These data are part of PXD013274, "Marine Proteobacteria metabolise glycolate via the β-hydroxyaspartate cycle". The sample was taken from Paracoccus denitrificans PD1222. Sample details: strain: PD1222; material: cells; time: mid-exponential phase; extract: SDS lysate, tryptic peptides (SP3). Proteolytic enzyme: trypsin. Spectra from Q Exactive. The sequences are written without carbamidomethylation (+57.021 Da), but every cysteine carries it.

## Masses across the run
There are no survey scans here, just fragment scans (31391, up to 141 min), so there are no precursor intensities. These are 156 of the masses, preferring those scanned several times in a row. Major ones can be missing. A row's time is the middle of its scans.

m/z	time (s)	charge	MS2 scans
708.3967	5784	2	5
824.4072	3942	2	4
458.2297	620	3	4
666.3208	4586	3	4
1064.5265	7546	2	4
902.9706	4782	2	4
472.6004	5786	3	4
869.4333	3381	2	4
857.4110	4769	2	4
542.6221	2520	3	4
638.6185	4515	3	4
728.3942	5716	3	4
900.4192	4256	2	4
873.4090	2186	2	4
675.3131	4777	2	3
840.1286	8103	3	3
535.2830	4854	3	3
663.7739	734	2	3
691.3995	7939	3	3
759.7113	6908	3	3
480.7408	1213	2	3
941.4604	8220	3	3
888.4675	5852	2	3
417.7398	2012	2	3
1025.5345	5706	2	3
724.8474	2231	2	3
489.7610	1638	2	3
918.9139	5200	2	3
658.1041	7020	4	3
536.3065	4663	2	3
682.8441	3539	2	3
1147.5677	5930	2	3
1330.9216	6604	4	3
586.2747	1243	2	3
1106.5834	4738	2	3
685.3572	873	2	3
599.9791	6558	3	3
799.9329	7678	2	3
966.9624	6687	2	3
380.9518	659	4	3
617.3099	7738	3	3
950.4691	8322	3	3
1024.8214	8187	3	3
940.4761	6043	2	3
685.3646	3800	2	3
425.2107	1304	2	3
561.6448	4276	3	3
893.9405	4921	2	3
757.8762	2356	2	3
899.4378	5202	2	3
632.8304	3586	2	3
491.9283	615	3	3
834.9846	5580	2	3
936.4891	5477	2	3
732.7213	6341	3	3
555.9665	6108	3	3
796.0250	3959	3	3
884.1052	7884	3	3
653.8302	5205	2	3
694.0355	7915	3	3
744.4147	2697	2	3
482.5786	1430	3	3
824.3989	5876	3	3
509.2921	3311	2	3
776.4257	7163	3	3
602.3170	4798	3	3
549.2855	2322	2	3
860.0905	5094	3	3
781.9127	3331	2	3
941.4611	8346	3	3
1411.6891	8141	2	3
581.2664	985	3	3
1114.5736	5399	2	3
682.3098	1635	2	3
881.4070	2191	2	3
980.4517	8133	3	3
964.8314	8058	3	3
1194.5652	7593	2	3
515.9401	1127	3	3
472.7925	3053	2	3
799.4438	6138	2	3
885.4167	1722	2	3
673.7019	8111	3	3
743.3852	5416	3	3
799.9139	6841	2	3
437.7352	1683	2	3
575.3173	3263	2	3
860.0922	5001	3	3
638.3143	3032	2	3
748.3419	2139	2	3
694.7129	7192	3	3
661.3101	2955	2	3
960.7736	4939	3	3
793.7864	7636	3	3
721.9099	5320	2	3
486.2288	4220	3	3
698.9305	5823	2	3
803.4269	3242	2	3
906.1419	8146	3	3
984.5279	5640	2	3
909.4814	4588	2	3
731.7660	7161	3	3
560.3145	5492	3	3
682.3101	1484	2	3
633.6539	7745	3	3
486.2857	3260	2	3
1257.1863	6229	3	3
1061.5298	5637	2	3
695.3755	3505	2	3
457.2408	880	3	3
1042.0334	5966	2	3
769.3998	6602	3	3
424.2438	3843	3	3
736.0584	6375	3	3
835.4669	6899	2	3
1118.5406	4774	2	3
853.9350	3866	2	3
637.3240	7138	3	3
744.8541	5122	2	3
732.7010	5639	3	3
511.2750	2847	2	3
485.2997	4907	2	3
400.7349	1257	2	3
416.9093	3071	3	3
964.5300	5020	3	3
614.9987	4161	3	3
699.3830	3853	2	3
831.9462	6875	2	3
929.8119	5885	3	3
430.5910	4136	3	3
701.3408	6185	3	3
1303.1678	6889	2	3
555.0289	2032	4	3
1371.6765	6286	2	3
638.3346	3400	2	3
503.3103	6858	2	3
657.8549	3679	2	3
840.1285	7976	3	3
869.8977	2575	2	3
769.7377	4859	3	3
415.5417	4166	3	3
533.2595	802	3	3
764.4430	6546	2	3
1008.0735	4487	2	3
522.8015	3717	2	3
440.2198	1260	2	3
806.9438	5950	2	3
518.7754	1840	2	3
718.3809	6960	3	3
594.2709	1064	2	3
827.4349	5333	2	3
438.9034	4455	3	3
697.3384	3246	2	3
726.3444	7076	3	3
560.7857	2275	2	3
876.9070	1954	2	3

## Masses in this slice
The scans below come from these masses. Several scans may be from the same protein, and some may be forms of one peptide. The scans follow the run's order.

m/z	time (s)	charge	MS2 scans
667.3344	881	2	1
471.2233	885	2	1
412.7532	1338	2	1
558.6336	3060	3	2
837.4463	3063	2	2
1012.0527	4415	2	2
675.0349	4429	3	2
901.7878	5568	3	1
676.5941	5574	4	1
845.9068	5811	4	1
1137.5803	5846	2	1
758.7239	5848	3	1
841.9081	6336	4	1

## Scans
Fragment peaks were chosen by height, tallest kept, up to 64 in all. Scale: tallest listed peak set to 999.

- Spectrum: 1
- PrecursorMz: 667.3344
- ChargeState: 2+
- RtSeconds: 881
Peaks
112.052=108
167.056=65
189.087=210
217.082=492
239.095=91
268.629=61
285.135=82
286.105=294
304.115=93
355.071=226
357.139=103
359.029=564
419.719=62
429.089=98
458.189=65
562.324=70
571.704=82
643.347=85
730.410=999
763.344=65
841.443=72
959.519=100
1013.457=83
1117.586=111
Labelled peaks:
y6: 562.324
y8 +PA: 730.410
y10 +TQ: 959.519
y12 +SA: 1117.586
b2 +SE: 217.082
b3 +S: 304.115
y9-NH3: 841.443
b3-H2O: 286.105
b4-H2O: 357.139
b5-H2O: 458.189
a2: 189.087
Candidate peptides:
- SESATQPASTVAGK, very likely
Protein: Rhamnosyl transferase (Pden_2007, A1B3K5)

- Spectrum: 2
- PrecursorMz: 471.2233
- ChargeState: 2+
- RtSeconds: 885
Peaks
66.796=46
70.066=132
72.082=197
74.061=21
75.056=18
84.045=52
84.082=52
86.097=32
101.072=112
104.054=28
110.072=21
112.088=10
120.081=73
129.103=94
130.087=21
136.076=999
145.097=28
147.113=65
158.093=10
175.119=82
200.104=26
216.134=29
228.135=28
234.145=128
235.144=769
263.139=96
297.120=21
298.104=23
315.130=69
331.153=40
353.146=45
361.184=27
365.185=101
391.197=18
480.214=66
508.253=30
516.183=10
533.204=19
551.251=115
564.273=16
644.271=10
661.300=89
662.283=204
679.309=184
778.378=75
Labelled peaks:
y1 +K: 147.113
y2 +S: 234.145
y3 +M: 365.185
y4 +D: 480.214
y5 +A: 551.251
y6 +Q: 679.309
y7 +V: 778.378
b2 +YV: 263.139
b3 +Q: 391.197
y1-H2O: 129.103
y1-NH3: 130.087
y2-H2O: 216.134
y6-H2O: 661.300
y6-NH3: 662.283
y6-H2O^2: 331.153
a2: 235.144
internal QA: 200.104
internal VQ: 228.135
internal QAD: 315.130
V immonium: 72.082
Q-NH3 immonium: 84.045
K-NH3 immonium: 84.082
Q immonium: 101.072
M immonium: 104.054
Y immonium: 136.076
Candidate peptides:
- YVQADMSK, near certain
Protein: 3-hydroxybutyrate dehydrogenase (Pden_0932, A1B0J9)

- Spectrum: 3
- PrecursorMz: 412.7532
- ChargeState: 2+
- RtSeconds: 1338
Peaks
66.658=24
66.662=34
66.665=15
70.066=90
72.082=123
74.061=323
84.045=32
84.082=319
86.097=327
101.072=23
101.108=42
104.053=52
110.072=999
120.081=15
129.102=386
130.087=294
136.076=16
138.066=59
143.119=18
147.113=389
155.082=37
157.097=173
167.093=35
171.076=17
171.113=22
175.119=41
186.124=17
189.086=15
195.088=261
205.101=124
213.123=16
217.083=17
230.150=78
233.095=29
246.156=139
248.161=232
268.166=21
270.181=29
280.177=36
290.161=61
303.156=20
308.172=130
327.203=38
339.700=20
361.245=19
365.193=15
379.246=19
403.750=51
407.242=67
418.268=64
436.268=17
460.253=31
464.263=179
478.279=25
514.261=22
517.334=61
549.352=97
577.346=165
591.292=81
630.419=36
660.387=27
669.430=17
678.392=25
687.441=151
Labelled peaks:
y1 +K: 147.113
y2 +T: 248.161
y3 +L: 361.245
y4 +G: 418.268
y5 +V: 517.334
y6 +I: 630.419
y7 +G: 687.441
b2 +HG: 195.088
b3 +I: 308.172
b4 +V: 407.242
b5 +G: 464.263
b6 +L: 577.346
b7 +T: 678.392
b7^2: 339.700
y1-H2O: 129.102
y1-NH3: 130.087
y2-H2O: 230.150
y7-H2O: 669.430
b3-H2O: 290.161
b7-H2O: 660.387
a2: 167.093
a3: 280.177
a4: 379.246
a5: 436.268
a6: 549.352
parent-H2O^2: 403.750
internal GI-CO: 143.119
internal VG: 157.097
internal GI: 171.113
internal GIV: 270.181
internal GIVG: 327.203
V immonium: 72.082
T immonium: 74.061
K-NH3 immonium: 84.082
L/I immonium: 86.097
K immonium: 101.108
H immonium: 110.072
Candidate peptides:
- HGIVGLTK, near certain
Protein: 3-hydroxybutyrate dehydrogenase (Pden_0932, A1B0J9)

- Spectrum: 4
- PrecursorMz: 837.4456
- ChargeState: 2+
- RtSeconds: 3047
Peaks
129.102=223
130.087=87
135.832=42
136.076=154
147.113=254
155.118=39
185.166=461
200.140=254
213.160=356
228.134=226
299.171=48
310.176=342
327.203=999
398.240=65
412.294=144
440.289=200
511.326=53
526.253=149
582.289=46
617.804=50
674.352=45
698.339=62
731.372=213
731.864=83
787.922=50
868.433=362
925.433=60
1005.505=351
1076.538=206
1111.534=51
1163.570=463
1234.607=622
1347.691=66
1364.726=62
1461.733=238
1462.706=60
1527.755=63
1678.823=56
Labelled peaks:
y1 +K: 147.113
y2 +Y: 310.176
y4 +SE: 526.253
y6 +TA: 698.339
y8 +GL: 868.433
y9 +H: 1005.505
y10 +A: 1076.538
y11 +S: 1163.570
y11^2: 582.289
y12 +A: 1234.607
y12^2: 617.804
y13 +I: 1347.691
y13^2: 674.352
y14 +N: 1461.733
y14^2: 731.372
y15^2 +I: 787.922
b2 +VI: 213.160
b3 +N: 327.203
b4 +I: 440.289
b5 +A: 511.326
b14: 1364.726
y1-H2O: 129.102
y1-NH3: 130.087
a2: 185.166
a4: 412.294
internal IN-CO: 200.140
internal IN: 228.134
internal NIA: 299.171
Y immonium: 136.076
Candidate peptides:
- VINIASAHGLTASEYK, near certain
Protein: 3-hydroxybutyrate dehydrogenase (Pden_0932, A1B0J9)

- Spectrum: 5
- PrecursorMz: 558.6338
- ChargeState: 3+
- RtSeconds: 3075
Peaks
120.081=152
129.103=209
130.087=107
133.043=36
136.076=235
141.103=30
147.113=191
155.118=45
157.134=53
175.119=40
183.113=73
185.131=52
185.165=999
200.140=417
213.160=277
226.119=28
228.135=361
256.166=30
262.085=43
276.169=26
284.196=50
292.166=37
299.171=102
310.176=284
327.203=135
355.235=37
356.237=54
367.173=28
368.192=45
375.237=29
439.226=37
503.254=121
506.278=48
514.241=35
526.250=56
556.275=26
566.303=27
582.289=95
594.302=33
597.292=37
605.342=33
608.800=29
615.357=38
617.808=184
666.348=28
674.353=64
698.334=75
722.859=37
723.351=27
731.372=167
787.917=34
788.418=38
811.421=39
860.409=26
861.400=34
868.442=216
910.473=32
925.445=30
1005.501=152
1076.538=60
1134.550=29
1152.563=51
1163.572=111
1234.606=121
Same neutral mass as scan 4, at another charge and at about the same time. Shared peaks include scan 4's y10, y11, y11^2, y12, y12^2, y13^2, y14^2 and y15^2.
Labelled peaks:
y1 +K: 147.113
y2 +Y: 310.176
y4 +SE: 526.250
y5 +A: 597.292
y6 +T: 698.334
y7 +L: 811.421
y8 +G: 868.442
y9 +H: 1005.501
y9^2: 503.254
y10 +A: 1076.538
y11 +S: 1163.572
y11^2: 582.289
y12 +A: 1234.606
y12^2: 617.808
y13^2 +I: 674.353
y14^2 +N: 731.372
y15^2 +I: 787.917
b2 +VI: 213.160
b3 +N: 327.203
y1-H2O: 129.103
y1-NH3: 130.087
y2-H2O: 292.166
y12-H2O^2: 608.800
y14-NH3^2: 722.859
a2: 185.165
internal IA-CO: 157.134
internal IA: 185.131
internal IN-CO: 200.140
internal IN: 228.135
internal NIA: 299.171
internal ASAH: 367.173
Y immonium: 136.076
y15^2+i: 788.418
Candidate peptides:
- VINIASAHGLTASEYK, near certain
Protein: 3-hydroxybutyrate dehydrogenase (Pden_0932, A1B0J9)

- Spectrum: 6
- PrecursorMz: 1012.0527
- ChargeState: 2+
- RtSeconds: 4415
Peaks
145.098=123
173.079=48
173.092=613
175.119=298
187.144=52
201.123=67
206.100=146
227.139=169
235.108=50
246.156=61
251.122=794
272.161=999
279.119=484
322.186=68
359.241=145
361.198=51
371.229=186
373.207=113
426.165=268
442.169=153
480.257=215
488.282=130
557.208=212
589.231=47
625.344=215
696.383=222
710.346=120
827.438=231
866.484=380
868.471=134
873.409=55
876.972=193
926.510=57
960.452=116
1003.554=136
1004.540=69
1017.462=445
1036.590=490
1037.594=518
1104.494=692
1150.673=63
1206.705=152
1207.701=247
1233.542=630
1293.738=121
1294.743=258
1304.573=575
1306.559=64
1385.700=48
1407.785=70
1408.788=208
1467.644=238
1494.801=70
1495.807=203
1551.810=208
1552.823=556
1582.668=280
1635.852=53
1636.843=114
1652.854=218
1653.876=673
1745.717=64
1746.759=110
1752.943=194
Labelled peaks:
y1 +R: 175.119
y2 +A: 246.156
y3 +L: 359.241
y4 +E: 488.282
y5 +H: 625.344
y6 +A: 696.383
y8 +GI: 866.484
y10 +GL: 1036.590
y12 +GI: 1206.705
y13 +S: 1293.738
y14 +N: 1407.785
y15 +S: 1494.801
y16 +G: 1551.810
y17 +T: 1652.854
b2 +TA: 173.092
b3 +V: 272.161
b4 +V: 371.229
y17-NH3: 1635.852
a2: 145.098
internal IAH: 322.186
y10+i: 1037.594
Candidate peptides:
- TAVVTGSNSGIGLGIAHELAR, near certain
Protein: 3-hydroxybutyrate dehydrogenase (Pden_0932, A1B0J9)

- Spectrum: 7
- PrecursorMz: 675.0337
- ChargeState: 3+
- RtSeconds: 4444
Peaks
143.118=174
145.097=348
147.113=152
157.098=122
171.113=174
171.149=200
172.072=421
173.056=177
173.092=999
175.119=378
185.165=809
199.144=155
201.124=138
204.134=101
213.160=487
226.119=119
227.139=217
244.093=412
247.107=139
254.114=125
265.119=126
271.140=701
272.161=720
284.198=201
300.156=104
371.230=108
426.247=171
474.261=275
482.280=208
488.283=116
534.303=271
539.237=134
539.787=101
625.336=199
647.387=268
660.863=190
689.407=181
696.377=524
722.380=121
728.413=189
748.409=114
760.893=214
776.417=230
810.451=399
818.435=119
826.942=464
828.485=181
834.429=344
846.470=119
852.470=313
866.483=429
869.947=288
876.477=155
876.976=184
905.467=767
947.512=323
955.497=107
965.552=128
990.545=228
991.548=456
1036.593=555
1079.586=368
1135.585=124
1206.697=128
Same neutral mass as scan 6, at another charge and at about the same time. Shared peaks include that scan's b4, y1, y4, y5, y6, y8, y10 and y12.
Labelled peaks:
y1 +R: 175.119
y4 +ELA: 488.283
y5 +H: 625.336
y6 +A: 696.377
y8 +GI: 866.483
y10 +GL: 1036.593
y12 +GI: 1206.697
y16^2: 776.417
y17^2 +T: 826.942
y18^2 +V: 876.477
b2 +TA: 173.092
b3 +V: 272.161
b4 +V: 371.230
y17-NH3^2: 818.435
a2: 145.097
internal IGL: 284.198
y18^2+i: 876.976
Candidate peptides:
- TAVVTGSNSGIGLGIAHELAR, near certain
Protein: 3-hydroxybutyrate dehydrogenase (Pden_0932, A1B0J9)

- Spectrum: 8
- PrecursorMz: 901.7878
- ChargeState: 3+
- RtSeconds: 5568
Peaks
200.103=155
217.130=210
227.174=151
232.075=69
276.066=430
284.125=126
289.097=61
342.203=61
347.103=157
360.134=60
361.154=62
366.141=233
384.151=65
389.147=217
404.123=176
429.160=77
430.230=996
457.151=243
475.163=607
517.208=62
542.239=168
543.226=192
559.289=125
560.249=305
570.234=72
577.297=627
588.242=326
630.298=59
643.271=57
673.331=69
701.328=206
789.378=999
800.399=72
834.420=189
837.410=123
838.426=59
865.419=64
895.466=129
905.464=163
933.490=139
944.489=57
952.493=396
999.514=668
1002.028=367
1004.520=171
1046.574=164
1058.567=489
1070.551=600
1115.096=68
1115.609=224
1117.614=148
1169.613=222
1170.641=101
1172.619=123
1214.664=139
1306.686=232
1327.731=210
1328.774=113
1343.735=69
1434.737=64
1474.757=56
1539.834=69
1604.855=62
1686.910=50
Labelled peaks:
y4: 430.230
y5 +F: 577.297
y7 +PD: 789.378
y9 +PI: 999.514
y10 +A: 1070.551
y11 +V: 1169.613
y12 +H: 1306.686
y13 +Q: 1434.737
y15 +GI: 1604.855
y17^2 +NA: 895.466
y18^2 +N: 952.493
y19^2 +V: 1002.028
y20^2 +L: 1058.567
y21^2 +I: 1115.096
y22^2 +D: 1172.619
b3 +AGA: 200.103
b4 +C: 360.134
b5 +D: 475.163
b6 +I: 588.242
b7 +L: 701.328
b8 +V: 800.399
y5-H2O: 559.289
b5-H2O: 457.151
b6-H2O: 570.234
a6: 560.249
a7: 673.331
internal IL: 227.174
internal AC: 232.075
internal CD: 276.066
internal PGE: 284.125
internal GAC: 289.097
internal DIL: 342.203
internal ACD: 347.103
internal CDI: 389.147
internal GACD: 404.123
internal PDFPGE: 643.271
Candidate peptides:
- AGACDILVNNAGIQHVAPIPDFPGEK, near certain
Protein: 3-hydroxybutyrate dehydrogenase (Pden_0932, A1B0J9)

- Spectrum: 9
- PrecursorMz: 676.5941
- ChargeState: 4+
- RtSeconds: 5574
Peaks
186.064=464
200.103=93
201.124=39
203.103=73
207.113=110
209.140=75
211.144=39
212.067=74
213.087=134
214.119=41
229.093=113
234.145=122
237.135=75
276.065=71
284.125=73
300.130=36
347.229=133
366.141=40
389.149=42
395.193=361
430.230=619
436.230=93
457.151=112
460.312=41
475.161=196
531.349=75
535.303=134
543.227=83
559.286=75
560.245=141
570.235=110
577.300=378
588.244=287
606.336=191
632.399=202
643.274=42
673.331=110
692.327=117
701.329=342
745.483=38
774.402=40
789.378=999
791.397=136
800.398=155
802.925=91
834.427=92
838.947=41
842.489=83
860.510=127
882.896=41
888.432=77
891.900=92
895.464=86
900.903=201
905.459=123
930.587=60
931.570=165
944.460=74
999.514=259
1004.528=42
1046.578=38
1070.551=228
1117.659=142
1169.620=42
Same neutral mass as scan 8, in a different charge state and at about the same time. Recurring here: scan 8's b8, y4, y5, y7, y9, y10, y11 and y17^2.
Labelled peaks:
y4: 430.230
y5 +F: 577.300
y6 +D: 692.327
y7 +P: 789.378
y7^2: 395.193
y9 +PI: 999.514
y10 +A: 1070.551
y11 +V: 1169.620
y12^3 +H: 436.230
y15^2 +GIQ: 802.925
y17^2 +NA: 895.464
b3 +AGA: 200.103
b5 +CD: 475.161
b6 +I: 588.244
b7 +L: 701.329
b8 +V: 800.398
y5-H2O: 559.286
b5-H2O: 457.151
b6-H2O: 570.235
a7: 673.331
internal HV-CO: 209.140
internal PI: 211.144
internal PD: 213.087
internal VN: 214.119
internal NN: 229.093
internal HV: 237.135
internal CD: 276.065
internal PGE: 284.125
internal NNA: 300.130
internal CDI: 389.149
internal PDFPGE: 643.274
Candidate peptides:
- AGACDILVNNAGIQHVAPIPDFPGEK, near certain
Protein: 3-hydroxybutyrate dehydrogenase (Pden_0932, A1B0J9)

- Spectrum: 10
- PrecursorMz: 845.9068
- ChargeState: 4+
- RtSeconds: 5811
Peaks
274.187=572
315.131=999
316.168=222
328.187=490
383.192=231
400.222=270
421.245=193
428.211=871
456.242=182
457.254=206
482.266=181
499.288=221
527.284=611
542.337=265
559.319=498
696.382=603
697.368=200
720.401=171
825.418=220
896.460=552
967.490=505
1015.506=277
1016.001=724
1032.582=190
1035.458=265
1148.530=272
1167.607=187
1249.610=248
Labelled peaks:
y2 +VR: 274.187
y5 +GVE: 559.319
y6 +H: 696.382
y7 +E: 825.418
y8 +A: 896.460
y9 +A: 967.490
y11 +SL: 1167.607
y19^2: 1015.506
b4: 315.131
b5 +L: 428.211
b6 +V: 527.284
a5: 400.222
a6: 499.288
internal DLV: 328.187
Candidate peptides:
- AGADLVLNSFTDM[Oxidation]PEDHALAESLAAEHGVEVR, very likely
Protein: 3-hydroxybutyrate dehydrogenase (Pden_0932, A1B0J9)

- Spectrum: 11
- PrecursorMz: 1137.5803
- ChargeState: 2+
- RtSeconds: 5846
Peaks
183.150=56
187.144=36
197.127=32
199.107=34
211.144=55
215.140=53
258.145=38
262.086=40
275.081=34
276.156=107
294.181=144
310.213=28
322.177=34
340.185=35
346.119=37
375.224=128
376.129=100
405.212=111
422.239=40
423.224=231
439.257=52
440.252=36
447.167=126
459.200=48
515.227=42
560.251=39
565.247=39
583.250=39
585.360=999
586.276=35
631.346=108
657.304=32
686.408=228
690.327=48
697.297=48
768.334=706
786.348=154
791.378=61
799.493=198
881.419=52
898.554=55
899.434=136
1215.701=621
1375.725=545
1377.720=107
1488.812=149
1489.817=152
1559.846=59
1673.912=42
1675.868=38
Labelled peaks:
y2 +EK: 276.156
y3 +V: 375.224
y5 +PI: 585.360
y6 +T: 686.408
y7 +L: 799.493
y8 +V: 898.554
y11 +PGY: 1215.701
y12 +C: 1375.725
y13 +I: 1488.812
y14 +A: 1559.846
y15 +N: 1673.912
b3 +EPI: 340.185
b7: 786.348
b8 +I: 899.434
y2-H2O: 258.145
b3-H2O: 322.177
b4-H2O: 423.224
b5-H2O: 583.250
b6-H2O: 697.297
b7-H2O: 768.334
b8-H2O: 881.419
a2: 199.107
internal PI-CO: 183.150
internal IT-CO: 187.144
internal IT-H2O: 197.127
internal PI: 211.144
internal IT: 215.140
internal TC: 262.086
internal CN: 275.081
internal PIV: 310.213
internal CNA: 346.119
internal TCN: 376.129
internal PIVE: 439.257
internal TCNA: 447.167
internal CNAI: 459.200
internal PGYVLT: 631.346
internal PITCNA: 657.304
y13+i: 1489.817
Candidate peptides:
- EPITCNAICPGYVLTPIVEK, near certain
Protein: 3-hydroxybutyrate dehydrogenase (Pden_0932, A1B0J9)

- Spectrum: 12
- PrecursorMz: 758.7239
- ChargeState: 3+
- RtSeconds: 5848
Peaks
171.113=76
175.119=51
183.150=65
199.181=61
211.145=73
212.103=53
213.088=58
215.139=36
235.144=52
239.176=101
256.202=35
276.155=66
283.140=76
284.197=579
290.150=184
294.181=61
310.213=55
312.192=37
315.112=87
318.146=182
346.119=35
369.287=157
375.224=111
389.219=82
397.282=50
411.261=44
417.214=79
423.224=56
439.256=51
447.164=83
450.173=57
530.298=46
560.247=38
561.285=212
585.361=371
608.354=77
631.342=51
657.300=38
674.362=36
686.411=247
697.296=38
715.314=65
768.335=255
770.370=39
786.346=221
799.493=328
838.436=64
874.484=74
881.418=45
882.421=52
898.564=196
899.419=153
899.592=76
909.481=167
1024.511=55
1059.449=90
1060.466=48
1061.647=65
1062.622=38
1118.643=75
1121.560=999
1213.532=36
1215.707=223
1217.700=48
Same neutral mass as scan 11, in a different charge state and at about the same time. The peaks in common include scan 11's b8, y2, y3, y5, y6, y7, y8 and y11.
Labelled peaks:
y2 +EK: 276.155
y3 +V: 375.224
y5 +PI: 585.361
y6 +T: 686.411
y7 +L: 799.493
y8 +V: 898.564
y10 +GY: 1118.643
y11 +P: 1215.707
y11^2: 608.354
b6: 715.314
b7 +A: 786.346
b8 +I: 899.419
b9 +C: 1059.449
b11 +PG: 1213.532
b4-H2O: 423.224
b6-H2O: 697.296
b7-H2O: 768.335
b8-H2O: 881.418
a3: 312.192
internal PIV: 310.213
internal CPG: 315.112
internal PGY: 318.146
internal CNA: 346.119
internal VLTP: 411.261
internal PGYV: 417.214
internal PIVE: 439.256
internal TCNA: 447.164
internal PGYVL: 530.298
internal PGYVLT: 631.342
internal PITCNA: 657.300
Candidate peptides:
- EPITCNAICPGYVLTPIVEK, near certain
Protein: 3-hydroxybutyrate dehydrogenase (Pden_0932, A1B0J9)

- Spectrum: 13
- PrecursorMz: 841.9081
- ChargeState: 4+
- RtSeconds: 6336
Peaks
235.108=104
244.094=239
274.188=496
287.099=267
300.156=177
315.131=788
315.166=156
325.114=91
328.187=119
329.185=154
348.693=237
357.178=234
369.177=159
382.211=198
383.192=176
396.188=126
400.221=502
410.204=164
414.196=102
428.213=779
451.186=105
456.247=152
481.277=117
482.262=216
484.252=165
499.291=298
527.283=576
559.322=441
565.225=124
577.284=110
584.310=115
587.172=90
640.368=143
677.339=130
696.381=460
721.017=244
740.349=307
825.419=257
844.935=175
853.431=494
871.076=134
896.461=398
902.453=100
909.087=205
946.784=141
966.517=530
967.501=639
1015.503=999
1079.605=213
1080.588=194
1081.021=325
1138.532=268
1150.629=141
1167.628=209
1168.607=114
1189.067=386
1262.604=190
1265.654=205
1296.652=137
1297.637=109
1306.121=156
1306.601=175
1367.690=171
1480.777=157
Relative to scan 10, the neutral mass is about 15.99 Da lighter. Recurring here: scan 10's y2, y5, y6, y7, y8, y9, y11 and y19^2.
Labelled peaks:
y2 +VR: 274.188
y5 +GVE: 559.322
y6 +H: 696.381
y6^2: 348.693
y7 +E: 825.419
y8 +A: 896.461
y9 +A: 967.501
y9^2: 484.252
y10 +L: 1080.588
y11 +S: 1167.628
y11^2: 584.310
y12 +E: 1296.652
y13 +A: 1367.690
y14 +L: 1480.777
y16^2 +HA: 844.935
y17^2 +D: 902.453
y19^2 +PE: 1015.503
y19^3: 677.339
y20^2 +M: 1081.021
y20^3: 721.017
y21^2 +D: 1138.532
y22^2 +T: 1189.067
y23^2 +F: 1262.604
y24^2 +S: 1306.121
y24^3: 871.076
y25^3 +N: 909.087
y26^3 +L: 946.784
b4: 315.131
b5 +L: 428.213
b6 +V: 527.283
b7 +L: 640.368
b5-H2O: 410.204
a5: 400.221
a6: 499.291
internal SF: 235.108
internal GAD: 244.094
internal ADL: 300.156
internal LNS: 315.166
internal DLV: 328.187
internal GADL: 357.178
internal SFTD: 451.186
Candidate peptides:
- AGADLVLNSFTDMPEDHALAESLAAEHGVEVR, near certain
Protein: 3-hydroxybutyrate dehydrogenase (Pden_0932, A1B0J9)
Likely interfering peptide: DNGMDALIIYDDLSK/2 at m/z 841.90, with b3 287.099, y5 577.284, y6 740.349, y7 853.431, y8 966.517, y9 1079.605

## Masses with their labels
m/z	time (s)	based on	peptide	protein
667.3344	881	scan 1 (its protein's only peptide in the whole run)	SESATQPASTVAGK	Rhamnosyl transferase (A1B3K5) (rests on one peptide)
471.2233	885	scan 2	YVQADMSK	3-hydroxybutyrate dehydrogenase (A1B0J9)
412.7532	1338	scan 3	HGIVGLTK	3-hydroxybutyrate dehydrogenase (A1B0J9)
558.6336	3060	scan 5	VINIASAHGLTASEYK	3-hydroxybutyrate dehydrogenase (A1B0J9)
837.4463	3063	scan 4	VINIASAHGLTASEYK	3-hydroxybutyrate dehydrogenase (A1B0J9)
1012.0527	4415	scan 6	TAVVTGSNSGIGLGIAHELAR	3-hydroxybutyrate dehydrogenase (A1B0J9)
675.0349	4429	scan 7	TAVVTGSNSGIGLGIAHELAR	3-hydroxybutyrate dehydrogenase (A1B0J9)
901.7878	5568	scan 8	AGACDILVNNAGIQHVAPIPDFPGEK	3-hydroxybutyrate dehydrogenase (A1B0J9)
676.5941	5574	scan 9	AGACDILVNNAGIQHVAPIPDFPGEK	3-hydroxybutyrate dehydrogenase (A1B0J9)
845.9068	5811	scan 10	AGADLVLNSFTDM[Oxidation]PEDHALAESLAAEHGVEVR	3-hydroxybutyrate dehydrogenase (A1B0J9)
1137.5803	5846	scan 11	EPITCNAICPGYVLTPIVEK	3-hydroxybutyrate dehydrogenase (A1B0J9)
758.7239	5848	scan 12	EPITCNAICPGYVLTPIVEK	3-hydroxybutyrate dehydrogenase (A1B0J9)
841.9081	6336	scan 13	AGADLVLNSFTDMPEDHALAESLAAEHGVEVR	3-hydroxybutyrate dehydrogenase (A1B0J9)

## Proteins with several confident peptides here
- Scans 2, 3, 4, 5, 6, 7, 8, 9, 10, 11, 12 and 13: 7 peptides of 3-hydroxybutyrate dehydrogenase (Pden_0932, A1B0J9). These scans cover residues 10-70, 81-106, 137-152, 160-167 and 176-195 of its 260 residues.